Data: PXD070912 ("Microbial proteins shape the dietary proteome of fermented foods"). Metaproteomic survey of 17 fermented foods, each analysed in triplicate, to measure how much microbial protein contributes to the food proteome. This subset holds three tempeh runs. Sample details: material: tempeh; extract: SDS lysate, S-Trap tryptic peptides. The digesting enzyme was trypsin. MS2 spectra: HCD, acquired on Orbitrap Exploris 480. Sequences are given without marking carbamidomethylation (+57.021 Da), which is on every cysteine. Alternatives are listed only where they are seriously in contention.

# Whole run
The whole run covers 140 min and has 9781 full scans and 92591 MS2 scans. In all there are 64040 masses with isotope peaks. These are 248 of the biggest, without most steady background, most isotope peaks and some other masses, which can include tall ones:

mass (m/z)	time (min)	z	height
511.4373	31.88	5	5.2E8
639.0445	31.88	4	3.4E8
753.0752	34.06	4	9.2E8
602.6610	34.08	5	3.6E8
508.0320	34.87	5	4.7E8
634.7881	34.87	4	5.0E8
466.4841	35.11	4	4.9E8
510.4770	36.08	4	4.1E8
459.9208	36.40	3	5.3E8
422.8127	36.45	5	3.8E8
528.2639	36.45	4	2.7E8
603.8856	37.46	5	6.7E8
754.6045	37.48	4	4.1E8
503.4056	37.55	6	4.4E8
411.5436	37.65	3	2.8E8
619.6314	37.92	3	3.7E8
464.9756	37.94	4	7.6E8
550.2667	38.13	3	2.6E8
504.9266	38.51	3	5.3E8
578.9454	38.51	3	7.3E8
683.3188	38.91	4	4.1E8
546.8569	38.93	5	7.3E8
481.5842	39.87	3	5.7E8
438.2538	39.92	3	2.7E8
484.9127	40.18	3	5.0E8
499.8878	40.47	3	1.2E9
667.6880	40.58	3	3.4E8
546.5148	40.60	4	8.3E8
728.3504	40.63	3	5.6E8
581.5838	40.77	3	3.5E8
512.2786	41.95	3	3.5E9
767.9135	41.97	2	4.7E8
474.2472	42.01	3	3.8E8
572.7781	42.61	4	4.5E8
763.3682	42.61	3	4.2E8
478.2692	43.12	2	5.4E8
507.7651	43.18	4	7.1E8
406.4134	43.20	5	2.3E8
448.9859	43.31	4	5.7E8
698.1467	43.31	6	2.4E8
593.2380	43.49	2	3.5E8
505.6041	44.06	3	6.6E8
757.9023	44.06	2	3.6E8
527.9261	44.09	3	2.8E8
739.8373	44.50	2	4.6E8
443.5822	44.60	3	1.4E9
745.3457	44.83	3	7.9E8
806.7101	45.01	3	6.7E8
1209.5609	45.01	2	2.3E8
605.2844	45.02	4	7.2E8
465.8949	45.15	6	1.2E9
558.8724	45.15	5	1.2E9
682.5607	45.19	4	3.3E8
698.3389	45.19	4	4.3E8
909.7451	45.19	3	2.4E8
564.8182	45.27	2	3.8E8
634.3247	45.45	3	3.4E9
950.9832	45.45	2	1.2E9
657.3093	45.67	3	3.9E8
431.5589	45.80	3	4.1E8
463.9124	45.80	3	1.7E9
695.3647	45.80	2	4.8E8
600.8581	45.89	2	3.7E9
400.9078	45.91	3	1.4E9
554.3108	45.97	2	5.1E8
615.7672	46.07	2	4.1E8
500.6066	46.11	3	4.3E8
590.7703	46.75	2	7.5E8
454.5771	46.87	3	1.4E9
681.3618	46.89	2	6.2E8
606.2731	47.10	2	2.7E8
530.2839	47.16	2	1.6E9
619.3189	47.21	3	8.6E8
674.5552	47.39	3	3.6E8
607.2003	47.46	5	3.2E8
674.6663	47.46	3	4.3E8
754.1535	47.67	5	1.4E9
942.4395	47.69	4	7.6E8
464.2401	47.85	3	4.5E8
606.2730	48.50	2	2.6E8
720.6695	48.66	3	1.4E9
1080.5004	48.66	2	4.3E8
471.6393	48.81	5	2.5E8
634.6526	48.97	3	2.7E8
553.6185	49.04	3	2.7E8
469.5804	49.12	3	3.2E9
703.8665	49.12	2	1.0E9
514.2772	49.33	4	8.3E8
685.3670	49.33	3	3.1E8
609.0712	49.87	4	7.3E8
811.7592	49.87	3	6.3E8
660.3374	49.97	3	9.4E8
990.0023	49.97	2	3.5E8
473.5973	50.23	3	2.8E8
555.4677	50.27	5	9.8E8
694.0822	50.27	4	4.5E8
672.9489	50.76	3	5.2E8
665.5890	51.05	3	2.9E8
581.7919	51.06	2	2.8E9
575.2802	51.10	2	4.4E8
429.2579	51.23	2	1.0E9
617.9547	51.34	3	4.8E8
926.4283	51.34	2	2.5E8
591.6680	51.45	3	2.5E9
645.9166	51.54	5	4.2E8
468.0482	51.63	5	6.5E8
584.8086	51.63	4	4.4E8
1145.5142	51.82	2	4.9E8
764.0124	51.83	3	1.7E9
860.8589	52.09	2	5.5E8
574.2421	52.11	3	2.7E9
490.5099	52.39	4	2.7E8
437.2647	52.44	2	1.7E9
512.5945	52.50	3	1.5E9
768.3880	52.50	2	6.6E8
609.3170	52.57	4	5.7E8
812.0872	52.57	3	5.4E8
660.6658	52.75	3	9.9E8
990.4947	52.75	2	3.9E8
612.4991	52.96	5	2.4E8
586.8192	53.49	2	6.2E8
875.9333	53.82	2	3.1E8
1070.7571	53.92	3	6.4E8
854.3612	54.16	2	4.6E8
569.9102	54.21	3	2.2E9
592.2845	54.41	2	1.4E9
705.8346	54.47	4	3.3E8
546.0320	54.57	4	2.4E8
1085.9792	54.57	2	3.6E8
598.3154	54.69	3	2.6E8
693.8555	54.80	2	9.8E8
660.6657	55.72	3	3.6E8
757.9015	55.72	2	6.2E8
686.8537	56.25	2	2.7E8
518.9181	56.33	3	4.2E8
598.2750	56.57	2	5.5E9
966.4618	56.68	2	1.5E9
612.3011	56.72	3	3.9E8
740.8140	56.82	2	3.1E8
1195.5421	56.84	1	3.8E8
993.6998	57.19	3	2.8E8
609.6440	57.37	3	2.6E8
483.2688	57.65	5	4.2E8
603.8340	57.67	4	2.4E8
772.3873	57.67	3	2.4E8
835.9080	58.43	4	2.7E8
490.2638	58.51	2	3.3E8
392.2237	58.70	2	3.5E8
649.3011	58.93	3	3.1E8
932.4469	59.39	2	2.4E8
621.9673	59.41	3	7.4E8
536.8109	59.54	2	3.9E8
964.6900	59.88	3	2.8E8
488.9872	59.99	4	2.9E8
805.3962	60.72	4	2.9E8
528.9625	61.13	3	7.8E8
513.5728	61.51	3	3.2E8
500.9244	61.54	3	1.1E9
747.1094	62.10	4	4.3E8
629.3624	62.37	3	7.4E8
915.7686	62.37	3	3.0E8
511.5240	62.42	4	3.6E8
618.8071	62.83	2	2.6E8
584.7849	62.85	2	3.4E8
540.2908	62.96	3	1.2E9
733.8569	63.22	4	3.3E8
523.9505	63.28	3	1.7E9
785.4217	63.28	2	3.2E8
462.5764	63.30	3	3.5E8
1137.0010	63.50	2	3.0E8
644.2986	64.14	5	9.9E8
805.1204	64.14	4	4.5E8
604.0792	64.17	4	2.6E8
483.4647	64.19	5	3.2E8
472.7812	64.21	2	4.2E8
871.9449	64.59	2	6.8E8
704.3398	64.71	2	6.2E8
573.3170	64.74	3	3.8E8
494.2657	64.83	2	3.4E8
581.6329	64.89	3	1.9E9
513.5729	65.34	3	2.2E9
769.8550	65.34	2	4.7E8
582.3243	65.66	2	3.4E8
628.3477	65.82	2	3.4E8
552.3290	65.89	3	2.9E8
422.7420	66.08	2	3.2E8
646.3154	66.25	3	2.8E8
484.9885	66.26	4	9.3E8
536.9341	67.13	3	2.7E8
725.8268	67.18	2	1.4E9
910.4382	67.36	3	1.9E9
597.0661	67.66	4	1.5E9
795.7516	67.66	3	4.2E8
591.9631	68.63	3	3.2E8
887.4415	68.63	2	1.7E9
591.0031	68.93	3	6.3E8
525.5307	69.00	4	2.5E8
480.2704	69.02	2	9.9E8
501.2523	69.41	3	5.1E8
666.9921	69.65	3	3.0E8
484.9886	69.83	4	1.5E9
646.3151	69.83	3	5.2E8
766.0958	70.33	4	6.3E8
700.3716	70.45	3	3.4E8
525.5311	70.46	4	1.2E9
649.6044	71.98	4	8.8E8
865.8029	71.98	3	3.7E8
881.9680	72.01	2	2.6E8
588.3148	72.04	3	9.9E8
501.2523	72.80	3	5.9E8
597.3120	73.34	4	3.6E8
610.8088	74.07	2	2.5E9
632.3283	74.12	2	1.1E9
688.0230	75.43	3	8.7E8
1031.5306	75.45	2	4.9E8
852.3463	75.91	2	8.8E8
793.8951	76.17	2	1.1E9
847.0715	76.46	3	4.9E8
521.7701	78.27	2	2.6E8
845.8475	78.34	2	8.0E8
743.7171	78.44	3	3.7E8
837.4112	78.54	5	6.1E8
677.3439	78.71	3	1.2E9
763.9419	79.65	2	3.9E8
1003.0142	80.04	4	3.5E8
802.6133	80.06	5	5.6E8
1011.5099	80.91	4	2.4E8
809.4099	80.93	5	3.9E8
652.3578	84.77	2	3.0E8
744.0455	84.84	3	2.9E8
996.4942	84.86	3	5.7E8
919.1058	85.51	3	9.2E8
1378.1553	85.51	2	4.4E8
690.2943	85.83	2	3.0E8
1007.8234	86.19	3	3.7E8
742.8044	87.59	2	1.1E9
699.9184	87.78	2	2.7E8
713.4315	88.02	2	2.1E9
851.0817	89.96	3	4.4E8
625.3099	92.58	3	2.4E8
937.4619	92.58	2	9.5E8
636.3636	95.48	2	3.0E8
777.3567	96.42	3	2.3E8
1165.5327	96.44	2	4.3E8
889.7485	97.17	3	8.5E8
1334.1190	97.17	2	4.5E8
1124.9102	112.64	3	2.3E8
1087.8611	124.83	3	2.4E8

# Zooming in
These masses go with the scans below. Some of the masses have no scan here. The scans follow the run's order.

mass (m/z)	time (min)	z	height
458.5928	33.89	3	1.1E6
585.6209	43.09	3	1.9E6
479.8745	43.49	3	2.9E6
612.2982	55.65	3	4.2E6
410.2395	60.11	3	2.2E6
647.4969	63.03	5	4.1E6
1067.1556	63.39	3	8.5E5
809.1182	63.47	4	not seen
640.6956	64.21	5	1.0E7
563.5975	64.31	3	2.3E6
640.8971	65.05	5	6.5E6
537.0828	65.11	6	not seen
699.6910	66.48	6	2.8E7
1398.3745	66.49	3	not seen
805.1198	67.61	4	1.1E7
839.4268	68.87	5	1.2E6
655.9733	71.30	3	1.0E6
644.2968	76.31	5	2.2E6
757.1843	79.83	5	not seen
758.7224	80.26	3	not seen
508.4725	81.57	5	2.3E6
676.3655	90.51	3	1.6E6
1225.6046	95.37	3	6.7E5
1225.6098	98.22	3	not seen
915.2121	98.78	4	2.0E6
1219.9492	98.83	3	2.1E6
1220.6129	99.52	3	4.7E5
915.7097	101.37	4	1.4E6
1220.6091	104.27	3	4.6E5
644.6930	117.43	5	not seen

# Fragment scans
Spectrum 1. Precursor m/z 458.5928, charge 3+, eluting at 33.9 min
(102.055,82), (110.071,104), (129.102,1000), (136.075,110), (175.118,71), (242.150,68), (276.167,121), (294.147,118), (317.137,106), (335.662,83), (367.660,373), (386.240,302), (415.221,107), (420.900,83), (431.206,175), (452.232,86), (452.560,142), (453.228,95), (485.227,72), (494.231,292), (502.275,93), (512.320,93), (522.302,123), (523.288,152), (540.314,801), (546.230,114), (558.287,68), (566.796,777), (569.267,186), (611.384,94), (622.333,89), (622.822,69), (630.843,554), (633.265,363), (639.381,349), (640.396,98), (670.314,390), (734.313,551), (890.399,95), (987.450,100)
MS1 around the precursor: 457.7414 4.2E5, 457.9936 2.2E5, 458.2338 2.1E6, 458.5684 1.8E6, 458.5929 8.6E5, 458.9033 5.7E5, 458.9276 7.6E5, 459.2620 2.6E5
Rank 1: LKERPNQYVAR
Estimated probability: 0.90
Assignments: 175.118 -> y1, 502.275 -> y8(2+), 566.796 -> y9(2+), 630.843 -> y10(2+), 420.900 -> y10(3+), 558.287 -> y9-NH3(2+), 622.333 -> y10-NH3(2+), 102.055 -> imm E, 136.075 -> imm Y
Probable second peptide in the scan: KGSIPGVTSDHM(ox)K (3+, m/z 458.23): 294.147 -> y2, 386.240 -> b4, 431.206 -> y3, 540.314 -> b6, 546.230 -> y4, 633.265 -> y5, 639.381 -> b7, 734.313 -> y6, 890.399 -> y8, 987.450 -> y9

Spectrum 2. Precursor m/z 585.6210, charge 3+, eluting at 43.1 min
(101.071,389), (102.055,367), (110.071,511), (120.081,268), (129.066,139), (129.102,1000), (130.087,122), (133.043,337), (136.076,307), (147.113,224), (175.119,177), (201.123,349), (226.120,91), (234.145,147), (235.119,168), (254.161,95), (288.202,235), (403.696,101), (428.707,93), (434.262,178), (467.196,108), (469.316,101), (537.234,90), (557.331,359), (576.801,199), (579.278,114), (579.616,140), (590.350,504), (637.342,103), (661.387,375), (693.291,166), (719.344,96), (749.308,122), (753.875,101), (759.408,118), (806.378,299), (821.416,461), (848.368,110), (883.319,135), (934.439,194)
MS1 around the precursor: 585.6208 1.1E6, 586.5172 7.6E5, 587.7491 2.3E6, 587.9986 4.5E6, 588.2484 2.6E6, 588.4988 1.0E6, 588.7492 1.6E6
Rank 1: NSQHPELQCAGVTVSK
Estimated probability: 0.99
Assignments: 147.113 -> y1, 234.145 -> y2, 434.262 -> y4, 590.350 -> y6, 661.387 -> y7, 821.416 -> y8, 467.196 -> b4, 693.291 -> b6, 806.378 -> b7, 403.696 -> b7(2+), 934.439 -> b8, 129.102 -> y1-H2O, 130.087 -> y1-NH3, 579.616 -> parent-H2O(3+), 101.071 -> imm Q, 102.055 -> imm E, 110.071 -> imm H, 133.043 -> imm C(cam)

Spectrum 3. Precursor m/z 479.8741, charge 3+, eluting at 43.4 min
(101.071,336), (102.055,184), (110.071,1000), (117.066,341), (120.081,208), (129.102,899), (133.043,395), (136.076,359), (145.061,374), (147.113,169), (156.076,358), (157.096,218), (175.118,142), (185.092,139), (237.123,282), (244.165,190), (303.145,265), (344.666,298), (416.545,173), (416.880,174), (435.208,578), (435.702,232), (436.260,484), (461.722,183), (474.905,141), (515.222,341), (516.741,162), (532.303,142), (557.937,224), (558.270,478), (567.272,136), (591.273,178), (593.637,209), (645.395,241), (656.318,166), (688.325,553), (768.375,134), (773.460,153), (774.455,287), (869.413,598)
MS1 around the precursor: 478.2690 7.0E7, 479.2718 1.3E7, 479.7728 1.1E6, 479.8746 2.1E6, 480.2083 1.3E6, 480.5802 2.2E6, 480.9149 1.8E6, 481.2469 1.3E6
Rank 1: SGCTYPEKPDFH
Estimated probability: 0.99
Assignments: 156.076 -> y1, 303.145 -> y2, 515.222 -> y4, 869.413 -> y7, 435.208 -> y7(2+), 516.741 -> y8(2+), 145.061 -> b2, 117.066 -> a2, 567.272 -> PEKPD internal, 102.055 -> imm E, 110.071 -> imm H, 120.081 -> imm F, 133.043 -> imm C(cam), 136.076 -> imm Y

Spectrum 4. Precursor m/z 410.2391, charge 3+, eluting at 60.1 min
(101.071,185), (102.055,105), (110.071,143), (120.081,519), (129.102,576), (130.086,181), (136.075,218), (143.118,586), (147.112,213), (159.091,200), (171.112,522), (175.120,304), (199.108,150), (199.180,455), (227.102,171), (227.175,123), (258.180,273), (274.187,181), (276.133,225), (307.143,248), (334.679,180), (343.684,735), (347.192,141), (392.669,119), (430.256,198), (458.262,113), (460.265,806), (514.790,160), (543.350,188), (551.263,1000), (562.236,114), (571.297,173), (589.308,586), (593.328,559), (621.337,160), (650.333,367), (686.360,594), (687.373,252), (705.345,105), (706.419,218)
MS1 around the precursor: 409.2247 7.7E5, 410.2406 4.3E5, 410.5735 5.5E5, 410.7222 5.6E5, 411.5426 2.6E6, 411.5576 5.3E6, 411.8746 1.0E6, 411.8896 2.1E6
Rank 1: LKTSLPEWVR
Estimated probability: 0.99
Assignments: 175.120 -> y1, 274.187 -> y2, 460.265 -> y3, 589.308 -> y4, 686.360 -> y5, 343.684 -> y5(2+), 543.350 -> b5, 571.297 -> y4-H2O, 334.679 -> y5-H2O(2+), 102.055 -> imm E, 159.091 -> imm W

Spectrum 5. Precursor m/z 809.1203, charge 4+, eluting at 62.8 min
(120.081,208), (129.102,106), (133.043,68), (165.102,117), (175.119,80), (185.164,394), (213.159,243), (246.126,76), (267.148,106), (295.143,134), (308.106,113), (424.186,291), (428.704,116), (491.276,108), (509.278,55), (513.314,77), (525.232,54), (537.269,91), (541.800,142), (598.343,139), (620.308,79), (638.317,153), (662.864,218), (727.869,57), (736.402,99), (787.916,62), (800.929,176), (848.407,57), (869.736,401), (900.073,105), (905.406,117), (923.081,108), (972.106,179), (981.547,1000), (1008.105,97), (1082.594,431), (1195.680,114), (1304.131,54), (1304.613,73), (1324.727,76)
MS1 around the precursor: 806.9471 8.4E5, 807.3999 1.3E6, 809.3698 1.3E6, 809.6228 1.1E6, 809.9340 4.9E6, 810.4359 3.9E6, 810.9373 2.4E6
Rank 1: LVFCP(ox)QQAEDDKCGDIGISIDHDDGTRR
Estimated probability: 0.35
Other candidates: anything else (confidence 0.65)
Assignments: 175.119 -> y1, 428.704 -> y7(2+), 727.869 -> y13(2+), 905.406 -> y24(3+), 213.159 -> b2, 185.164 -> a2, 120.081 -> imm F, 133.043 -> imm C(cam)

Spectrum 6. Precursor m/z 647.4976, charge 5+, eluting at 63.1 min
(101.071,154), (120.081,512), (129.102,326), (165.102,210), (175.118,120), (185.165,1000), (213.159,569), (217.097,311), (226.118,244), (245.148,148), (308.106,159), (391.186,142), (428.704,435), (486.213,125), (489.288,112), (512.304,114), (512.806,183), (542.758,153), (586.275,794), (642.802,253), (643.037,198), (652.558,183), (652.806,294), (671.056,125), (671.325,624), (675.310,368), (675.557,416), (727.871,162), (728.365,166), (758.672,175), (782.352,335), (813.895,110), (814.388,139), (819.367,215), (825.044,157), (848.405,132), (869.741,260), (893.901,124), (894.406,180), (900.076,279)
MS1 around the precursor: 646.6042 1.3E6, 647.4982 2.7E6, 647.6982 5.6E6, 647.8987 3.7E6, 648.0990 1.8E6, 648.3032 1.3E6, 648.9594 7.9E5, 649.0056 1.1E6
Rank 1: LVFCP(ox)QQAEDDKCGDIGISIDHDDGTRR
Estimated probability: 0.65
Other candidates: anything else (confidence 0.35)
Assignments: 175.118 -> y1, 489.288 -> y4, 245.148 -> y4(2+), 428.704 -> y7(2+), 486.213 -> y8(2+), 542.758 -> y9(2+), 586.275 -> y10(2+), 391.186 -> y10(3+), 671.325 -> y12(2+), 727.871 -> y13(2+), 813.895 -> y15(2+), 893.901 -> y16(2+), 758.672 -> y20(3+), 782.352 -> y21(3+), 825.044 -> y22(3+), 213.159 -> b2, 185.165 -> a2, 308.106 -> FC internal, 101.071 -> imm Q, 120.081 -> imm F, 894.406 -> y16(2+) isotope

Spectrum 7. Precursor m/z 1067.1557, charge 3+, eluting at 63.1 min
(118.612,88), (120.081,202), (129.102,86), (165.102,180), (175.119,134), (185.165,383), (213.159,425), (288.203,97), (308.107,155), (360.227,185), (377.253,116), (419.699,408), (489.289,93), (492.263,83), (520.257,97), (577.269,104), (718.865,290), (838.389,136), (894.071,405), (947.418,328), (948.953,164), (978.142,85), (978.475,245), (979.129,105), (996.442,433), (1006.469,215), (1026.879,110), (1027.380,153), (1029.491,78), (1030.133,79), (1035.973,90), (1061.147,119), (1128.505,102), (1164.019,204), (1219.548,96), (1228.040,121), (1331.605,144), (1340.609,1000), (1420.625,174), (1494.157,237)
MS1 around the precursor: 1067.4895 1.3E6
Rank 1: LVFCPQQAEDDKCGDIGISIDHDD(-h2o)GTRR
Estimated probability: 0.15
Other candidates: LVFCPQQAEDDKCGDIGISIDHD(-h2o)DGTRR (confidence 0.15); anything else (confidence 0.70)
Too few site-determining ions to place the modification firmly.
Assignments (best match): 175.119 -> y1, 489.289 -> y4, 838.389 -> y7, 419.699 -> y7(2+), 577.269 -> y10(2+), 718.865 -> y13(2+), 948.953 -> y17(2+), 1006.469 -> y18(2+), 1128.505 -> y20(2+), 1164.019 -> y21(2+), 1228.040 -> y22(2+), 1340.609 -> y24(2+), 1420.625 -> y25(2+), 947.418 -> y25(3+), 1494.157 -> y26(2+), 996.442 -> y26(3+), 213.159 -> b2, 360.227 -> b3, 520.257 -> b4, 1219.548 -> y22-NH3(2+), 1331.605 -> y24-H2O(2+), 185.165 -> a2, 492.263 -> a4, 1061.147 -> parent-H2O(3+), 308.107 -> FC internal, 120.081 -> imm F

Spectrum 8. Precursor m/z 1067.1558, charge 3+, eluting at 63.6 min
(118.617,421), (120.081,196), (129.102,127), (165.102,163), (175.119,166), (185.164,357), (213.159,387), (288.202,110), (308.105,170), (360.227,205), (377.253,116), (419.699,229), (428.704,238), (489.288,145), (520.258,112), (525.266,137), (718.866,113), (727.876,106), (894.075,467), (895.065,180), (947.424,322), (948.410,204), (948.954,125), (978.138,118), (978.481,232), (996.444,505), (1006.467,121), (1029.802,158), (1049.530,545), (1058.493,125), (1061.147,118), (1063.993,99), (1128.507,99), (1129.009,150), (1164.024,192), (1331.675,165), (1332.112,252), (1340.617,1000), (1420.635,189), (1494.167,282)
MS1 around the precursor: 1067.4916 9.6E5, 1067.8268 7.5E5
Rank 1: LVFCPQQAEDDKCGDIGIS(-h2o)IDHDDGTRR
Estimated probability: 0.15
Other candidates: LVFCPQQAEDDKCGDIGISIDHD(-h2o)DGTRR (confidence 0.05); LVFCPQQAEDDKCGDIGISIDHDD(-h2o)GTRR (confidence 0.05); LVFCPQQAEDDKCGDIGISID(-h2o)HDDGTRR (confidence 0.05); anything else (confidence 0.70)
Too few site-determining ions to place the modification firmly.
Assignments (best match): 175.119 -> y1, 489.288 -> y4, 428.704 -> y7(2+), 718.866 -> y13(2+), 948.954 -> y17(2+), 1006.467 -> y18(2+), 1063.993 -> y19(2+), 1128.507 -> y20(2+), 1164.024 -> y21(2+), 1340.617 -> y24(2+), 1420.635 -> y25(2+), 1494.167 -> y26(2+), 996.444 -> y26(3+), 213.159 -> b2, 360.227 -> b3, 520.258 -> b4, 1058.493 -> b19(2+), 419.699 -> y7-H2O(2+), 1332.112 -> y24-NH3(2+), 185.164 -> a2, 1061.147 -> parent-H2O(3+), 308.105 -> FC internal, 120.081 -> imm F, 1129.009 -> y20(2+) isotope

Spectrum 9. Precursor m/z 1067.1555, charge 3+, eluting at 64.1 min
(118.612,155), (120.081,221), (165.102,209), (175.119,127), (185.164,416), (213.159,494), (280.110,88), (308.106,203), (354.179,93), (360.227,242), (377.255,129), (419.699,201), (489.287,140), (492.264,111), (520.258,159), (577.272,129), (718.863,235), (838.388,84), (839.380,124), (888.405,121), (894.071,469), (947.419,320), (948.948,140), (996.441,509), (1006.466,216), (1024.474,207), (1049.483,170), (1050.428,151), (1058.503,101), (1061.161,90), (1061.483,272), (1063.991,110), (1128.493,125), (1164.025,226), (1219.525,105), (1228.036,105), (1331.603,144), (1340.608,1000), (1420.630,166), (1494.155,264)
Rank 1: LVFCPQQAEDDKCGDIGISIDHD(-h2o)DGTRR
Estimated probability: 0.35
Other candidates: LVFCPQQAEDDKCGDIGISIDHDD(-h2o)GTRR (confidence 0.35); LVFCPQQAEDDKCGDIGISIDHDDGT(-h2o)RR (confidence 0.10); anything else (confidence 0.20)
Too few site-determining ions to place the modification firmly.
Assignments (best match): 175.119 -> y1, 489.287 -> y4, 838.388 -> y7, 419.699 -> y7(2+), 577.272 -> y10(2+), 718.863 -> y13(2+), 948.948 -> y17(2+), 1006.466 -> y18(2+), 1063.991 -> y19(2+), 1128.493 -> y20(2+), 1164.025 -> y21(2+), 1228.036 -> y22(2+), 1340.608 -> y24(2+), 1420.630 -> y25(2+), 947.419 -> y25(3+), 1494.155 -> y26(2+), 996.441 -> y26(3+), 213.159 -> b2, 360.227 -> b3, 520.258 -> b4, 1049.483 -> y9-NH3, 1219.525 -> y22-NH3(2+), 1331.603 -> y24-H2O(2+), 185.164 -> a2, 492.264 -> a4, 1061.161 -> parent-H2O(3+), 1061.483 -> parent-NH3(3+), 280.110 -> FC-CO internal, 308.106 -> FC internal, 354.179 -> PQQ internal, 120.081 -> imm F

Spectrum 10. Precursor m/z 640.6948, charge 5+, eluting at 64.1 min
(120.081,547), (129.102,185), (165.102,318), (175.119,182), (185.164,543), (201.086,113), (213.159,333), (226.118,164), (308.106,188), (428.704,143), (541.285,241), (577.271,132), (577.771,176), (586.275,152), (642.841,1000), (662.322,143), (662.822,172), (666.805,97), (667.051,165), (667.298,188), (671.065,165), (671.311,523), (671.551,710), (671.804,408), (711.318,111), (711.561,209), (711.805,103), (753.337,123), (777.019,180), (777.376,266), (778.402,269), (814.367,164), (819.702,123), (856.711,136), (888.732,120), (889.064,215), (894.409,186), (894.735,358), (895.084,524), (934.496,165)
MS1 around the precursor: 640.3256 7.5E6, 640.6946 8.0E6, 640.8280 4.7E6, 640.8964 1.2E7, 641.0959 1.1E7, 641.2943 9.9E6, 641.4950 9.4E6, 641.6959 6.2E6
Rank 1: LVFCPQQAEDDKCGDIGIS(-h2o)IDHDDGTRR
Estimated probability: 0.20
Other candidates: LVFCPQQAEDDKCGDIGISID(-h2o)HDDGTRR (confidence 0.10); anything else (confidence 0.70)
Too few site-determining ions to place the modification firmly.
Assignments (best match): 175.119 -> y1, 428.704 -> y7(2+), 577.271 -> y10(2+), 662.322 -> y12(2+), 671.311 -> y18(3+), 213.159 -> b2, 185.164 -> a2, 120.081 -> imm F, 577.771 -> y10(2+) isotope, 662.822 -> y12(2+) isotope

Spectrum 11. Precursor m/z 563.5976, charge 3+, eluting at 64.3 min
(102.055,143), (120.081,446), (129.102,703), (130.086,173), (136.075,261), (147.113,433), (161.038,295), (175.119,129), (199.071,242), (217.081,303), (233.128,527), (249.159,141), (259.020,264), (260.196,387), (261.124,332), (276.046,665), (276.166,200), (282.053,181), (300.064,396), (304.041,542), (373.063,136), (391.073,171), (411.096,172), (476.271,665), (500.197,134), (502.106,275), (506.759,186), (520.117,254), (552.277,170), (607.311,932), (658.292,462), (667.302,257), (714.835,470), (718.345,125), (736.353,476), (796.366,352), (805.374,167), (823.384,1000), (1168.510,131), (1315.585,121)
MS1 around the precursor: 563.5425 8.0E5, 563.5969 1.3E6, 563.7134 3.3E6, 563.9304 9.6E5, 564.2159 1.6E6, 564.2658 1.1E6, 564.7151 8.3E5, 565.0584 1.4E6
Rank 1: PYIFEEDKDFETR
Estimated probability: 0.99
Assignments: 175.119 -> y1, 276.166 -> y2, 552.277 -> y4, 667.302 -> y5, 1168.510 -> y9, 1315.585 -> y10, 658.292 -> y10(2+), 714.835 -> y11(2+), 796.366 -> y12(2+), 261.124 -> b2, 233.128 -> a2, 102.055 -> imm E, 120.081 -> imm F, 136.075 -> imm Y

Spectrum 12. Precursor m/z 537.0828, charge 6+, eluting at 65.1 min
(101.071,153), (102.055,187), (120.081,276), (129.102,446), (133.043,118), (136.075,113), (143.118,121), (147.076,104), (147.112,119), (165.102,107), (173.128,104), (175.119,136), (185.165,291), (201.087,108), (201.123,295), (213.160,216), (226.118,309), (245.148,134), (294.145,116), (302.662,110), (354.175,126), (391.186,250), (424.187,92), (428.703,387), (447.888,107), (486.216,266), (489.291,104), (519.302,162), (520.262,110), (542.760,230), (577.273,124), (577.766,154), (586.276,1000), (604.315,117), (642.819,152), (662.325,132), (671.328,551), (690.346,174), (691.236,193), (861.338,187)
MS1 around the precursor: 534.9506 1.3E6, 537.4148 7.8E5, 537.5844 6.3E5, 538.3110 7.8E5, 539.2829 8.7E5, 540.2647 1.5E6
Rank 1: LVFCPQQAEDDKCGDIGISIDHDDGTRR
Estimated probability: 0.90
Assignments: 175.119 -> y1, 489.291 -> y4, 245.148 -> y4(2+), 604.315 -> y5, 302.662 -> y5(2+), 428.703 -> y7(2+), 486.216 -> y8(2+), 542.760 -> y9(2+), 586.276 -> y10(2+), 391.186 -> y10(3+), 642.819 -> y11(2+), 671.328 -> y12(2+), 447.888 -> y12(3+), 213.160 -> b2, 520.262 -> b4, 294.145 -> y5-NH3(2+), 577.273 -> y10-H2O(2+), 577.766 -> y10-NH3(2+), 662.325 -> y12-H2O(2+), 185.165 -> a2, 173.128 -> IS-CO internal, 201.087 -> AE internal, 201.123 -> IS internal, 226.118 -> PQ internal, 354.175 -> PQQ internal, 101.071 -> imm Q, 102.055 -> imm E, 120.081 -> imm F, 133.043 -> imm C(cam)

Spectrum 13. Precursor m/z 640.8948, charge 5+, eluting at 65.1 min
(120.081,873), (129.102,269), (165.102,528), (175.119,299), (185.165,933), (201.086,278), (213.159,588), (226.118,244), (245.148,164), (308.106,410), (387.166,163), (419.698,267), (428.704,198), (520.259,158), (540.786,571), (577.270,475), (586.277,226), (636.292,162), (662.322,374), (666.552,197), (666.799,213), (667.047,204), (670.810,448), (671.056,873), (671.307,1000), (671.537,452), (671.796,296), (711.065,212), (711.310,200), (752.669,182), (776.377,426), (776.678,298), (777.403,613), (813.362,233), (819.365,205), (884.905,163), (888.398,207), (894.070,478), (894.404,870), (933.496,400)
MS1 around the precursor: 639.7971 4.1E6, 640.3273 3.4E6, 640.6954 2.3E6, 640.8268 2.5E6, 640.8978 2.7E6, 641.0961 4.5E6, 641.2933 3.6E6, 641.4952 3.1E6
Rank 1: LVFCPQ(-nh3)QAEDDKCGDIGISIDHDDGTRR
Estimated probability: 0.20
Other candidates: LVFCPQQ(-nh3)AEDDKCGDIGISIDHDDGTRR (confidence 0.15); anything else (confidence 0.65)
Too few site-determining ions to place the modification firmly.
Assignments (best match): 175.119 -> y1, 245.148 -> y4(2+), 428.704 -> y7(2+), 586.277 -> y10(2+), 894.404 -> y24(3+), 213.159 -> b2, 520.259 -> b4, 419.698 -> y7-H2O(2+), 577.270 -> y10-H2O(2+), 662.322 -> y12-H2O(2+), 776.377 -> y14-H2O(2+), 884.905 -> y16-H2O(2+), 711.310 -> b6-NH3, 185.165 -> a2, 201.086 -> AE internal, 308.106 -> FC internal, 120.081 -> imm F

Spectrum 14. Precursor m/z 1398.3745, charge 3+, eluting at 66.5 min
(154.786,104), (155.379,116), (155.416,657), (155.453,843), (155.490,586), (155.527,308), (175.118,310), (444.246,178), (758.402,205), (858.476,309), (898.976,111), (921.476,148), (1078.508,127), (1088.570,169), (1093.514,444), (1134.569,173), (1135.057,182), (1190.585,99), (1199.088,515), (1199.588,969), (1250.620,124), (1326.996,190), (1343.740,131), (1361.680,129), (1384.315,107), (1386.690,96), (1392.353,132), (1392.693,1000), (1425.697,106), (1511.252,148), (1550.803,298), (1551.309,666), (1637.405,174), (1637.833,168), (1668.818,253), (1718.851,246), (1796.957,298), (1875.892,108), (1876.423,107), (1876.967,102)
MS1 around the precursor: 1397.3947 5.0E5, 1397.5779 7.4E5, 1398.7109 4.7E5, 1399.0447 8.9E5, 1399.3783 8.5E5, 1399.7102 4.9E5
Rank 1: SKLDSQVYGDHTSQITKEHLEPNLEGLTVDEAIQNKR
Estimated probability: 0.90
Assignments: 175.118 -> y1, 858.476 -> y7, 1343.740 -> y12, 1796.957 -> y16, 898.976 -> y16(2+), 1088.570 -> y19(2+), 1550.803 -> y27(2+), 444.246 -> b4, 758.402 -> b7, 921.476 -> b8, 1093.514 -> b10, 1134.569 -> b20(2+), 1199.088 -> b21(2+), 1425.697 -> b25(2+), 1190.585 -> b21-NH3(2+), 1392.353 -> parent-H2O(3+), 1392.693 -> parent-NH3(3+), 1199.588 -> b21(2+) isotope, 1551.309 -> y27(2+) isotope

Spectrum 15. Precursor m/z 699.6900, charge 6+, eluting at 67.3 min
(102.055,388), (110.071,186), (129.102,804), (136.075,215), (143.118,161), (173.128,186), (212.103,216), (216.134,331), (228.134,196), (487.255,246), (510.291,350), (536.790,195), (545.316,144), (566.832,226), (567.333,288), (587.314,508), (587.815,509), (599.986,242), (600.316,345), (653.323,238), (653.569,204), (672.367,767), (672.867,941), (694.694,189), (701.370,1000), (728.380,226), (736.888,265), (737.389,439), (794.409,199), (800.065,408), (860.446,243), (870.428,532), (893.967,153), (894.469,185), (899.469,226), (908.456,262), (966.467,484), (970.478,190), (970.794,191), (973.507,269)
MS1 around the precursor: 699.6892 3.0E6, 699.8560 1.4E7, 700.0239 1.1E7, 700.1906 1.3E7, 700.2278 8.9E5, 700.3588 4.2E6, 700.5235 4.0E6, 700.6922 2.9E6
Rank 1: SKLDSQVYGDHTSQITKEHLEPNLEGLTVDEAIQNKR
Estimated probability: 0.60
Other candidates: anything else (confidence 0.40)
Assignments: 545.316 -> y4, 973.507 -> y8, 487.255 -> y8(2+), 536.790 -> y9(2+), 587.314 -> y10(2+), 672.367 -> y12(2+), 736.888 -> y13(2+), 216.134 -> b2, 728.380 -> y13-NH3(2+), 102.055 -> imm E, 110.071 -> imm H, 136.075 -> imm Y, 587.815 -> y10(2+) isotope, 672.867 -> y12(2+) isotope, 737.389 -> y13(2+) isotope

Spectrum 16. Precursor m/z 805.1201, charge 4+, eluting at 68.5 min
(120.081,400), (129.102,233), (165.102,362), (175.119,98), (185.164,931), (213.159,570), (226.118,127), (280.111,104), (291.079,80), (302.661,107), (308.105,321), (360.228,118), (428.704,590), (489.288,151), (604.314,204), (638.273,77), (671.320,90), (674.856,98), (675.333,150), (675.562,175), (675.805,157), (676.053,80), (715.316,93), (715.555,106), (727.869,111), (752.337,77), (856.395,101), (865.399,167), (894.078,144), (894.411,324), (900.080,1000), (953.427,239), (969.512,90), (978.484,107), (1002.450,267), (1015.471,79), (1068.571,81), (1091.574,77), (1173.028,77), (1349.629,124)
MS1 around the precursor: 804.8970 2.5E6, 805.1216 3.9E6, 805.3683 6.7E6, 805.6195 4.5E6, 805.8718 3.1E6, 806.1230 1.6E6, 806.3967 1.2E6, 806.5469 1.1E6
Same neutral mass as scan 12, in a different charge state, but 3 min later. The peaks in common include that scan's b2, y1, y4, y5, y5(2+), y7(2+) and y12(2+).
Rank 1: LVFCPQQAEDDKCGDIGISIDHDDGTRR
Estimated probability: 0.90
Assignments: 175.119 -> y1, 489.288 -> y4, 604.314 -> y5, 302.661 -> y5(2+), 856.395 -> y7, 428.704 -> y7(2+), 671.320 -> y12(2+), 727.869 -> y13(2+), 1015.471 -> y18(2+), 1173.028 -> y21(2+), 900.080 -> y24(3+), 953.427 -> y25(3+), 715.316 -> y25(4+), 1002.450 -> y26(3+), 213.159 -> b2, 360.228 -> b3, 185.164 -> a2, 226.118 -> PQ internal, 280.111 -> FC-CO internal, 308.105 -> FC internal, 120.081 -> imm F
Probable second peptide in the scan: MEKELINLATMCR (2+, m/z 804.90): 638.273 -> y5, 865.399 -> y7, 978.484 -> y8, 1091.574 -> y9

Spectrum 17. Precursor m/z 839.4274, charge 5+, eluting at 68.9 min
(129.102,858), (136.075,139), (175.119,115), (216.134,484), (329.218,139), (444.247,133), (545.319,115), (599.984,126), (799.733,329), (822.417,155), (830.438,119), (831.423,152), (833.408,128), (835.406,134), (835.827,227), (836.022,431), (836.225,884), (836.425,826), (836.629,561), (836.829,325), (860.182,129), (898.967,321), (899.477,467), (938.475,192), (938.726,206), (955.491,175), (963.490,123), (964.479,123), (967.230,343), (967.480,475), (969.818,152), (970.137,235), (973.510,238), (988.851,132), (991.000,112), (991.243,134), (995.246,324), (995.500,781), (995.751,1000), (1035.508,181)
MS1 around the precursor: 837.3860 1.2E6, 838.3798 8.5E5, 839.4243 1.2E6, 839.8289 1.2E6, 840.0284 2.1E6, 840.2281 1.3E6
Same neutral mass as scan 14, in a different charge state, but 2 min later. Shared peaks include that scan's b4, y1 and y16(2+).
Rank 1: SKLDSQVYGDHTSQITKEHLEPNLEGLTVDEAIQNKR
Estimated probability: 0.90
Assignments: 175.119 -> y1, 545.319 -> y4, 973.510 -> y8, 898.967 -> y16(2+), 963.490 -> y17(2+), 216.134 -> b2, 329.218 -> b3, 444.247 -> b4, 799.733 -> b21(3+), 969.818 -> b26(3+), 955.491 -> y8-H2O, 835.827 -> parent-H2O(5+), 836.022 -> parent-NH3(5+), 136.075 -> imm Y, 836.225 -> parent-NH3(5+) isotope, 836.425 -> parent-NH3(5+) 2nd isotope, 836.629 -> parent-NH3(5+) 3rd isotope, 899.477 -> y16(2+) isotope

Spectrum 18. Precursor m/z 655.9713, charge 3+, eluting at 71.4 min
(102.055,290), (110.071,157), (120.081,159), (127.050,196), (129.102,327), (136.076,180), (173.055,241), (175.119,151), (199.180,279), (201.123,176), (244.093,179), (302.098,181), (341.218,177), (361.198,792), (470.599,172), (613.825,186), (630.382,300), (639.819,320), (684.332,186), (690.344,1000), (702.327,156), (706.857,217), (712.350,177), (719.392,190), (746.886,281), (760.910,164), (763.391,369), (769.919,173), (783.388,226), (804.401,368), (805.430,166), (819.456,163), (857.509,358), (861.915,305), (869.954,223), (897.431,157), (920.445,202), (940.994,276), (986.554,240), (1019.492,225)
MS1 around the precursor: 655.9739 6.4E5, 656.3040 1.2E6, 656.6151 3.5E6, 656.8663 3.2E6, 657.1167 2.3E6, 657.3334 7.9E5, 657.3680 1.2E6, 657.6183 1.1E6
Rank 1: GDADDITSSLAHAHVDWR
Estimated probability: 0.99
Assignments: 175.119 -> y1, 361.198 -> y2, 712.350 -> y5, 783.388 -> y6, 920.445 -> y7, 639.819 -> y11(2+), 690.344 -> y12(2+), 746.886 -> y13(2+), 804.401 -> y14(2+), 861.915 -> y15(2+), 897.431 -> y16(2+), 173.055 -> b2, 244.093 -> b3, 201.123 -> SL internal, 302.098 -> DAD internal, 110.071 -> imm H

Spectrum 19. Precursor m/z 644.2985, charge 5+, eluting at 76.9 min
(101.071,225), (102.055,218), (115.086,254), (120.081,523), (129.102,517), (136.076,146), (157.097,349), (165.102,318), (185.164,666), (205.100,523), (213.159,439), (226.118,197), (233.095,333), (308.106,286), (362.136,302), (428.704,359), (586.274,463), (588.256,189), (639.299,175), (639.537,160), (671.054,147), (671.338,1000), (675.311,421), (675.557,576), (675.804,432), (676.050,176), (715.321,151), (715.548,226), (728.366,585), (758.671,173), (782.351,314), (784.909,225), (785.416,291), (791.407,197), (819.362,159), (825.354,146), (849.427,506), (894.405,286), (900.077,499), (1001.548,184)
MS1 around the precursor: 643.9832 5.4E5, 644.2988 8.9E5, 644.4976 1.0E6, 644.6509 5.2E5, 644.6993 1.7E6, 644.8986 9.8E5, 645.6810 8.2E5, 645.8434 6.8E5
The same neutral mass as scan 12, at another charge, but 12 min later. Shared peaks include scan 12's b2, y7(2+) and y10(2+).
Rank 1: LVFCPQQAEDDKCGDIGISIDHDDGTRR
Estimated probability: 0.90
Assignments: 428.704 -> y7(2+), 586.274 -> y10(2+), 758.671 -> y20(3+), 782.351 -> y21(3+), 900.077 -> y24(3+), 213.159 -> b2, 185.164 -> a2, 101.071 -> imm Q, 102.055 -> imm E, 120.081 -> imm F

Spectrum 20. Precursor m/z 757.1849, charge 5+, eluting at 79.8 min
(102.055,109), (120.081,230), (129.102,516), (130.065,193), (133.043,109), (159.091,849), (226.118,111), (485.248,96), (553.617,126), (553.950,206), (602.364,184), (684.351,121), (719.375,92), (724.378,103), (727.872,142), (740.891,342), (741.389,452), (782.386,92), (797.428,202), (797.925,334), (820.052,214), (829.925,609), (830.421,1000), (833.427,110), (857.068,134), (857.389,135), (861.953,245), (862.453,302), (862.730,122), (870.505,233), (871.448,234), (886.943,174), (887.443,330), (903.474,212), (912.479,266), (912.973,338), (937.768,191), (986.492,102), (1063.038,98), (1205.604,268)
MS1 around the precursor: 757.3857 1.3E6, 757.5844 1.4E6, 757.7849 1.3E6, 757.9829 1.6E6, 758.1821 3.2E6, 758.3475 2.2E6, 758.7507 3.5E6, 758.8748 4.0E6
Rank 1: ALKPDNRIESEGGLIETWNPNNKPFQCAGVALSR
Estimated probability: 0.90
Assignments: 602.364 -> y6, 833.427 -> y8, 1205.604 -> y11, 724.378 -> y13(2+), 829.925 -> y15(2+), 553.617 -> y15(3+), 886.943 -> y16(2+), 684.351 -> b13(2+), 740.891 -> b14(2+), 797.428 -> b15(2+), 861.953 -> b16(2+), 912.479 -> b17(2+), 903.474 -> b17-H2O(2+), 102.055 -> imm E, 120.081 -> imm F, 133.043 -> imm C(cam), 159.091 -> imm W, 553.950 -> y15(3+) isotope, 741.389 -> b14(2+) isotope, 797.925 -> b15(2+) isotope, 830.421 -> y15(2+) isotope, 862.453 -> b16(2+) isotope, 887.443 -> y16(2+) isotope, 912.973 -> b17(2+) isotope

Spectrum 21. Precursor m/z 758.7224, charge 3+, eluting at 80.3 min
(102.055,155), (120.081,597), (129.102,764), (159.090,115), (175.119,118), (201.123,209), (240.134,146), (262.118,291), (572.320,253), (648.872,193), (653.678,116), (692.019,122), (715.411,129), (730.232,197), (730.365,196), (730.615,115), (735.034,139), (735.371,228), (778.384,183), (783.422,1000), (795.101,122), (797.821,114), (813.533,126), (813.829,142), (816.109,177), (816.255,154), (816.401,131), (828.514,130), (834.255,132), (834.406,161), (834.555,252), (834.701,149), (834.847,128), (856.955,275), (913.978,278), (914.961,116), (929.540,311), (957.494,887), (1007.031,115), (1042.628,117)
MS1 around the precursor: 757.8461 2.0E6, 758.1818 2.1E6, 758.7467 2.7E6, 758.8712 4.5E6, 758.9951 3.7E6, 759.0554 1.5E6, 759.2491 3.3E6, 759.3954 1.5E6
Rank 1: GGFVSNFPGDVPRVDGQLAVSR
Estimated probability: 0.90
Assignments: 175.119 -> y1, 648.872 -> y12(2+), 783.422 -> y15(2+), 856.955 -> y16(2+), 913.978 -> y17(2+), 262.118 -> b3, 120.081 -> imm F

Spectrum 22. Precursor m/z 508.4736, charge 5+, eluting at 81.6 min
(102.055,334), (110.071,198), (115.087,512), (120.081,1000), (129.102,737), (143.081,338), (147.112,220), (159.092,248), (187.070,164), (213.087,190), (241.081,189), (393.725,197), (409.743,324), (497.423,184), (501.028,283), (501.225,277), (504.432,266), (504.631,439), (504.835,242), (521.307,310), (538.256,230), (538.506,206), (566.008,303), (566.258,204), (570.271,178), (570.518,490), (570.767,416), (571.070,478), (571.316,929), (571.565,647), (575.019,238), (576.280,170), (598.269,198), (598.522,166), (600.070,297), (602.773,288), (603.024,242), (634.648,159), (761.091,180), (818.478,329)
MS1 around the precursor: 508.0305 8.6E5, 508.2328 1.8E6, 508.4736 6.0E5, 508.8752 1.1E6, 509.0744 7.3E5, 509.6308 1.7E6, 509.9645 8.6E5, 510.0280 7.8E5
Rank 1: AADPFAKKDWYDIKAPSLFQVK
Estimated probability: 0.60
Other candidates: anything else (confidence 0.40)
Assignments: 147.112 -> y1, 521.307 -> y4, 818.478 -> y7, 409.743 -> y7(2+), 761.091 -> y19(3+), 143.081 -> b2, 129.102 -> y1-H2O, 115.087 -> a2, 120.081 -> imm F, 159.092 -> imm W

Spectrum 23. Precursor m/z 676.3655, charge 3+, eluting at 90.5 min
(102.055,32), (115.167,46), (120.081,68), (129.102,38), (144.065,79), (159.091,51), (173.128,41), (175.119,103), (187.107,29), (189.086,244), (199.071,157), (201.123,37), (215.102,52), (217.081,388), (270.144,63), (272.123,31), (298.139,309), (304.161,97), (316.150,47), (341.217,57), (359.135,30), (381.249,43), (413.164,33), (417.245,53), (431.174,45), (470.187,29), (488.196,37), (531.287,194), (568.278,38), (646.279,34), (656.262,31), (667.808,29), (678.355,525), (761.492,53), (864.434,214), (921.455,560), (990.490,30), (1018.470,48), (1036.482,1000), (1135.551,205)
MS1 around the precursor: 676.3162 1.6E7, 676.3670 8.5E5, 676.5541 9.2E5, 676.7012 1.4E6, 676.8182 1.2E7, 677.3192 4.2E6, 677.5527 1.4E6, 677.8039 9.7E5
Rank 1: KVNFLSADDFEPPLIPPK
Estimated probability: 0.60
Other candidates: anything else (confidence 0.40)
Assignments: 341.217 -> y3, 761.492 -> y7, 381.249 -> y7(2+), 990.490 -> b9, 129.102 -> y1-H2O, 102.055 -> imm E, 120.081 -> imm F
Probable second peptide in the scan: DTVDGWFNIER (2+, m/z 676.32): 175.119 -> y1, 217.081 -> b2, 304.161 -> y2, 316.150 -> b3, 417.245 -> y3, 431.174 -> b4, 488.196 -> b5, 531.287 -> y4, 678.355 -> y5, 864.434 -> y6, 921.455 -> y7, 1036.482 -> y8, 1135.551 -> y9

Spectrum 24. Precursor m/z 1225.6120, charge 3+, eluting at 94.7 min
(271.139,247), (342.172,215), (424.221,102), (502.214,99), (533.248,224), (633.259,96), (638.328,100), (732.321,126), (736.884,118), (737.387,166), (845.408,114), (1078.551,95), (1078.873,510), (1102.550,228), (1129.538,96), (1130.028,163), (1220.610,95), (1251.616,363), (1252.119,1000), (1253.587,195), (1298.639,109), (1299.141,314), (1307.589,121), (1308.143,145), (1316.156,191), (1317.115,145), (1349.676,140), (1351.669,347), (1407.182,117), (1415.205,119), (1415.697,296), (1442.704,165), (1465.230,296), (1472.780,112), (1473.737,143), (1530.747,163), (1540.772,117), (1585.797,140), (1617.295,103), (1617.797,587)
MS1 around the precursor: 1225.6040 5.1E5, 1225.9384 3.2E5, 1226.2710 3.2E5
Rank 1: VNGVAPGPVWTPIQPASKPAEMIQN(deam)LGCEVPM(ox)NR
Estimated probability: 0.35
Other candidates: VNGVAPGPVWTPIQPASKPAEMIQ(deam)NLGCEVPM(ox)NR (confidence 0.10); VNGVAPGPVWTPIQ(deam)PASKPAEMIQNLGCEVPM(ox)NR (confidence 0.10); anything else (confidence 0.45)
Too few site-determining ions to place the modification firmly.
Assignments (best match): 533.248 -> y4, 1130.028 -> y20(2+), 1299.141 -> y23(2+), 1349.676 -> y24(2+), 1442.704 -> y25(2+), 1540.772 -> y27(2+), 1617.797 -> y29(2+), 271.139 -> b3, 1078.551 -> b11, 1585.797 -> y29-CH4SO(2+), 424.221 -> b5-NH3, 638.328 -> PGPVWT internal

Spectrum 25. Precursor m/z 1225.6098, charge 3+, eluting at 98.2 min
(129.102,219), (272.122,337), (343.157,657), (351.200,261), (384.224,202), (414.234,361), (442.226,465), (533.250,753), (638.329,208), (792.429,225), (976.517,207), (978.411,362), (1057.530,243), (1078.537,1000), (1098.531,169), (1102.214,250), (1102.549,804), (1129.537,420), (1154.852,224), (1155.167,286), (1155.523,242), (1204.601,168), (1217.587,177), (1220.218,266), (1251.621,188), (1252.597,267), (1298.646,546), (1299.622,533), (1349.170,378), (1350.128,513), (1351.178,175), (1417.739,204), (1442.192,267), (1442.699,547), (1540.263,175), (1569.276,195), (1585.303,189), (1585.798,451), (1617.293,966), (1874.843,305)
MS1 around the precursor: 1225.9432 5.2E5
Rank 1: VN(deam)GVAPGPVWTPIQPASKPAEMIQNLGCEVPM(ox)NR
Estimated probability: 0.80
Other candidates: VN(deam)GVAPGPVWTPIQPASKPAEMIQNLGCEVP(ox)MNR (confidence 0.05); anything else (confidence 0.15)
Too few site-determining ions to place the modification firmly.
Assignments (best match): 533.250 -> y4, 978.411 -> y8, 1874.843 -> y16, 1129.537 -> y20(2+), 1298.646 -> y23(2+), 1349.170 -> y24(2+), 1442.192 -> y25(2+), 1540.263 -> y27(2+), 1617.293 -> y29(2+), 272.122 -> b3, 442.226 -> b5, 792.429 -> b9, 1417.739 -> b14, 1585.303 -> y29-CH4SO(2+), 976.517 -> b20-NH3(2+), 414.234 -> a5, 351.200 -> PGPV internal, 384.224 -> PASK internal, 638.329 -> PGPVWT internal, 1442.699 -> y25(2+) isotope, 1585.798 -> y29-CH4SO(2+) isotope

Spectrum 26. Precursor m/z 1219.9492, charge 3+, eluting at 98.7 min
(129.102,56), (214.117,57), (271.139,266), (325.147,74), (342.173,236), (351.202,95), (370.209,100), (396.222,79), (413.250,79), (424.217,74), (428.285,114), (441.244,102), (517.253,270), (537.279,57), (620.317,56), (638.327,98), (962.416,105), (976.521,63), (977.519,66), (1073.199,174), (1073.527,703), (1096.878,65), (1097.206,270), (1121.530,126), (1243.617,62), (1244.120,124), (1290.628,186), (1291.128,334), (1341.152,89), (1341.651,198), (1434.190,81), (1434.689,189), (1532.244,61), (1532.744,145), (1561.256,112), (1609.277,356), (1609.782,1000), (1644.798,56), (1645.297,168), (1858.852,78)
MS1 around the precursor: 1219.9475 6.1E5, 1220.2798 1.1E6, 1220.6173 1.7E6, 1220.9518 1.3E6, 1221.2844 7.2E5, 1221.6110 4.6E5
Rank 1: VNGVAPGPVWTPIQPASKPAEMIQNLGCEVPMNR
Estimated probability: 0.90
Assignments: 517.253 -> y4, 962.416 -> y8, 1858.852 -> y16, 1121.530 -> y20(2+), 1290.628 -> y23(2+), 1341.152 -> y24(2+), 1434.190 -> y25(2+), 1532.244 -> y27(2+), 1609.277 -> y29(2+), 1644.798 -> y30(2+), 214.117 -> b2, 271.139 -> b3, 370.209 -> b4, 441.244 -> b5, 977.519 -> b10, 424.217 -> b5-NH3, 413.250 -> a5, 342.173 -> NGVA internal, 351.202 -> PGPV internal, 537.279 -> PGPVW internal, 638.327 -> PGPVWT internal, 1291.128 -> y23(2+) isotope, 1341.651 -> y24(2+) isotope, 1434.689 -> y25(2+) isotope, 1532.744 -> y27(2+) isotope, 1609.782 -> y29(2+) isotope, 1645.297 -> y30(2+) isotope

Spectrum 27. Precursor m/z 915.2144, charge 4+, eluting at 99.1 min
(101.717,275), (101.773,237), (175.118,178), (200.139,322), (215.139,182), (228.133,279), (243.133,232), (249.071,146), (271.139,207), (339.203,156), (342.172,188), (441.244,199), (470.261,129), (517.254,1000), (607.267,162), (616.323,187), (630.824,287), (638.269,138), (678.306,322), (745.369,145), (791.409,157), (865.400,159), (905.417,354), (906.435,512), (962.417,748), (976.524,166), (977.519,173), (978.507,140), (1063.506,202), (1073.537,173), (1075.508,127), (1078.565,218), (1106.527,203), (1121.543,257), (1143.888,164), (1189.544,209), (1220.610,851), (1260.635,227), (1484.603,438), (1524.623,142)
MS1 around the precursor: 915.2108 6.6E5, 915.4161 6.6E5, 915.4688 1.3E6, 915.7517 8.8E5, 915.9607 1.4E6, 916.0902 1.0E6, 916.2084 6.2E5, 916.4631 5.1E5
Same neutral mass as scan 26, in a different charge state and at about the same time. The peaks in common include that scan's b3, b5, b10, y4, y8 and y20(2+).
Rank 1: VNGVAPGPVWTPIQPASKPAEMIQNLGCEVPMNR
Estimated probability: 0.90
Assignments: 175.118 -> y1, 517.254 -> y4, 616.323 -> y5, 745.369 -> y6, 962.417 -> y8, 1075.508 -> y9, 1189.544 -> y10, 1121.543 -> y20(2+), 271.139 -> b3, 441.244 -> b5, 977.519 -> b10, 1078.565 -> b11, 228.133 -> GVA internal, 339.203 -> PIQ internal

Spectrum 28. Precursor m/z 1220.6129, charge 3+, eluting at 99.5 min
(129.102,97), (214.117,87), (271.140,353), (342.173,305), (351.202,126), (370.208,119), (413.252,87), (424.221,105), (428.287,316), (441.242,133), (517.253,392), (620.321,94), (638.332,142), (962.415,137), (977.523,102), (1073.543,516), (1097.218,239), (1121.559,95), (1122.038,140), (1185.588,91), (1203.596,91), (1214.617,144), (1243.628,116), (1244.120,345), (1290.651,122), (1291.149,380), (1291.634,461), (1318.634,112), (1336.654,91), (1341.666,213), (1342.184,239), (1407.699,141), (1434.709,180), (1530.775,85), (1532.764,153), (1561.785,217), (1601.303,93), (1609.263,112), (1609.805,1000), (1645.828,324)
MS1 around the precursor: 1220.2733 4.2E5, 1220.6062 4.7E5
Rank 1: VNGVAPGPVWTPIQPASKPAEMIQ(deam)NLGCEVPMNR with an M+1 precursor
Estimated probability: 0.80
Other candidates: VNGVAPGPVWTPIQ(deam)PASKPAEMIQNLGCEVPMNR with an M+1 precursor (confidence 0.10)
Assignments (best match): 517.253 -> y4, 962.415 -> y8, 1122.038 -> y20(2+), 1291.149 -> y23(2+), 1341.666 -> y24(2+), 1434.709 -> y25(2+), 1532.764 -> y27(2+), 1609.805 -> y29(2+), 214.117 -> b2, 271.140 -> b3, 370.208 -> b4, 441.242 -> b5, 977.523 -> b10, 1601.303 -> y29-NH3(2+), 424.221 -> b5-NH3, 413.252 -> a5, 1214.617 -> parent-NH3(3+), 351.202 -> PGPV internal, 638.332 -> PGPVWT internal

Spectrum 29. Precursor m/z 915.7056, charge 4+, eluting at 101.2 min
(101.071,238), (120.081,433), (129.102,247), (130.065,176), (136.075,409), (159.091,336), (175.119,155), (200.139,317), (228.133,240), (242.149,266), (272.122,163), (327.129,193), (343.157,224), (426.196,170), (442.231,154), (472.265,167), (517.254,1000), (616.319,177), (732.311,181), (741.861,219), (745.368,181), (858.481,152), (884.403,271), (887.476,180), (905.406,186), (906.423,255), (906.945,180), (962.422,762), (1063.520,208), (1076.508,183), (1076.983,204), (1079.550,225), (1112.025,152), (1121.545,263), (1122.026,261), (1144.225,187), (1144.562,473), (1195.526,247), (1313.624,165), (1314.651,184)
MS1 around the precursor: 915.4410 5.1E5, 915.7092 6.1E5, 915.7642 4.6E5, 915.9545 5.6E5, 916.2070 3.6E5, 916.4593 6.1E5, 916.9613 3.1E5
Rank 1: VN(deam)GVAPGPVWTPIQPASKPAEMIQNLGCEVPMNR with an M+1 precursor
Estimated probability: 0.35
Other candidates: VN(deam)GVAPGPVWTPIQ(deam)PASKPAEMIQNLGCEVPMNR (confidence 0.25); VN(deam)GVAPGPVWTPIQPASKPAEMIQN(deam)LGCEVPMNR (confidence 0.15); VN(deam)GVAPGPVWTPIQPASKPAEMIQ(deam)NLGCEVPMNR (confidence 0.10)
Assignments (best match): 175.119 -> y1, 517.254 -> y4, 616.319 -> y5, 745.368 -> y6, 905.406 -> y7, 962.422 -> y8, 1121.545 -> y20(2+), 272.122 -> b3, 442.231 -> b5, 1079.550 -> b11, 228.133 -> GVA internal, 101.071 -> imm Q, 159.091 -> imm W

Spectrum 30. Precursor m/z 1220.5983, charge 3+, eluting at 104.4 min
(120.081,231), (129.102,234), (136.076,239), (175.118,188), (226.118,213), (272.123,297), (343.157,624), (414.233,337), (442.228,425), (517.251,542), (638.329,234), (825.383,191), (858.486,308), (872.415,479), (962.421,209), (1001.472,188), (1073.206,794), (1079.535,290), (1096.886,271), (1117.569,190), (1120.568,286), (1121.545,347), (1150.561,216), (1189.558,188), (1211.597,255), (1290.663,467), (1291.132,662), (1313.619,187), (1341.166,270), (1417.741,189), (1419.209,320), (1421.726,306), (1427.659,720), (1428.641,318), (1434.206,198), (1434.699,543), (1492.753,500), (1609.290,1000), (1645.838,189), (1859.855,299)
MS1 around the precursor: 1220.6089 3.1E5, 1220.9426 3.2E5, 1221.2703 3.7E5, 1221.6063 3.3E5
Rank 1: VN(deam)GVAPGPVWTPIQPASKPAEMIQNLGCEVPMNR with an M+1 precursor
Estimated probability: 0.70
Other candidates: VN(deam)GVAPGPVWTPIQPASKPAEMIQ(deam)NLGCEVPMNR (confidence 0.10); anything else (confidence 0.20)
Either deamidation, or the instrument picked a heavier isotope.
Assignments (best match): 175.118 -> y1, 517.251 -> y4, 962.421 -> y8, 1189.558 -> y10, 1121.545 -> y20(2+), 1290.663 -> y23(2+), 1341.166 -> y24(2+), 1434.206 -> y25(2+), 1609.290 -> y29(2+), 272.123 -> b3, 442.228 -> b5, 1079.535 -> b11, 1417.741 -> b14, 872.415 -> y15-H2O(2+), 414.233 -> a5, 226.118 -> APG internal, 638.329 -> PGPVWT internal, 1434.699 -> y25(2+) isotope

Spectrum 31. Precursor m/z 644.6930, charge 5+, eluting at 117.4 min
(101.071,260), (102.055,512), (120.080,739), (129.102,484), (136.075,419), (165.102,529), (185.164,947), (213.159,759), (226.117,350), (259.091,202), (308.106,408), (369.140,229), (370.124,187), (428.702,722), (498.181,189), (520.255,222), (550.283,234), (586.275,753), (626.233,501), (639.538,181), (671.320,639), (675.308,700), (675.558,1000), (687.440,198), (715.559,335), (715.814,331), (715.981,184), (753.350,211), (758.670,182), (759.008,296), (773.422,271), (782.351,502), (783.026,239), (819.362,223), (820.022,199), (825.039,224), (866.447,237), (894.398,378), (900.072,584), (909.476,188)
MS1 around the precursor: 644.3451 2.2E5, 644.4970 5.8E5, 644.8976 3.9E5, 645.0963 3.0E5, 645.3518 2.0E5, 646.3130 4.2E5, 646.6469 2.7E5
Rank 1: LVFCPQQ(deam)AEDDKCGDIGISIDHDDGTRR with an M+1 precursor
Estimated probability: 0.35
Other candidates: LVFCPQ(deam)QAEDDKCGDIGISIDHDDGTRR with an M+1 precursor (confidence 0.30); LVFCPQ(deam)Q(deam)AEDDKCGDIGISIDHDDGTRR (confidence 0.10); anything else (confidence 0.25)
Either deamidation, or the instrument picked a heavier isotope.
Assignments (best match): 428.702 -> y7(2+), 586.275 -> y10(2+), 671.320 -> y12(2+), 758.670 -> y20(3+), 782.351 -> y21(3+), 213.159 -> b2, 520.255 -> b4, 185.164 -> a2, 101.071 -> imm Q, 102.055 -> imm E, 120.080 -> imm F, 759.008 -> y20(3+) isotope

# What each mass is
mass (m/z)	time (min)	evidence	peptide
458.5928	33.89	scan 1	LKERPNQYVAR
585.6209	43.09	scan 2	NSQHPELQCAGVTVSK
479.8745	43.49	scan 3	SGCTYPEKPDFH
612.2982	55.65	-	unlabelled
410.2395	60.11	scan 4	LKTSLPEWVR
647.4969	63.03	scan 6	LVFCP(ox)QQAEDDKCGDIGISIDHDDGTRR (uncertain)
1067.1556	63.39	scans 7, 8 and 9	LVFCPQQAEDDKCGDIGISIDHD(-h2o)DGTRR (site uncertain)
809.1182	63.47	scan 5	LVFCP(ox)QQAEDDKCGDIGISIDHDDGTRR (only a guess)
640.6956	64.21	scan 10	LVFCPQQAEDDKCGDIGIS(-h2o)IDHDDGTRR (only a guess)
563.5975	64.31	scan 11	PYIFEEDKDFETR
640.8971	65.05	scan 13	LVFCPQ(-nh3)QAEDDKCGDIGISIDHDDGTRR (only a guess)
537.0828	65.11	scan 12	LVFCPQQAEDDKCGDIGISIDHDDGTRR
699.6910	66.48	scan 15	SKLDSQVYGDHTSQITKEHLEPNLEGLTVDEAIQNKR (uncertain)
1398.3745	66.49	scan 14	SKLDSQVYGDHTSQITKEHLEPNLEGLTVDEAIQNKR
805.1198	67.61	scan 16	LVFCPQQAEDDKCGDIGISIDHDDGTRR
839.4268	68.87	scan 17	SKLDSQVYGDHTSQITKEHLEPNLEGLTVDEAIQNKR
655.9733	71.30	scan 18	GDADDITSSLAHAHVDWR
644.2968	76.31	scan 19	LVFCPQQAEDDKCGDIGISIDHDDGTRR
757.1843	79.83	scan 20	ALKPDNRIESEGGLIETWNPNNKPFQCAGVALSR
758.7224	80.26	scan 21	GGFVSNFPGDVPRVDGQLAVSR
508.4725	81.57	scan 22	AADPFAKKDWYDIKAPSLFQVK (uncertain)
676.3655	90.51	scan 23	KVNFLSADDFEPPLIPPK (uncertain)
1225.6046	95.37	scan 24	VNGVAPGPVWTPIQPASKPAEMIQN(deam)LGCEVPM(ox)NR (only a guess)
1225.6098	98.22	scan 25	VN(deam)GVAPGPVWTPIQPASKPAEMIQNLGCEVPM(ox)NR (site uncertain)
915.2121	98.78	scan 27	VNGVAPGPVWTPIQPASKPAEMIQNLGCEVPMNR
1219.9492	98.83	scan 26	VNGVAPGPVWTPIQPASKPAEMIQNLGCEVPMNR
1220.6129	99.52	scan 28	VNGVAPGPVWTPIQPASKPAEMIQ(deam)NLGCEVPMNR with an M+1 precursor (uncertain)
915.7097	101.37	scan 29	VN(deam)GVAPGPVWTPIQPASKPAEMIQNLGCEVPMNR with an M+1 precursor (modification uncertain)
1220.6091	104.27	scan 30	VN(deam)GVAPGPVWTPIQPASKPAEMIQNLGCEVPMNR with an M+1 precursor (uncertain)
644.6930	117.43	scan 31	LVFCPQQ(deam)AEDDKCGDIGISIDHDDGTRR with an M+1 precursor (only a guess)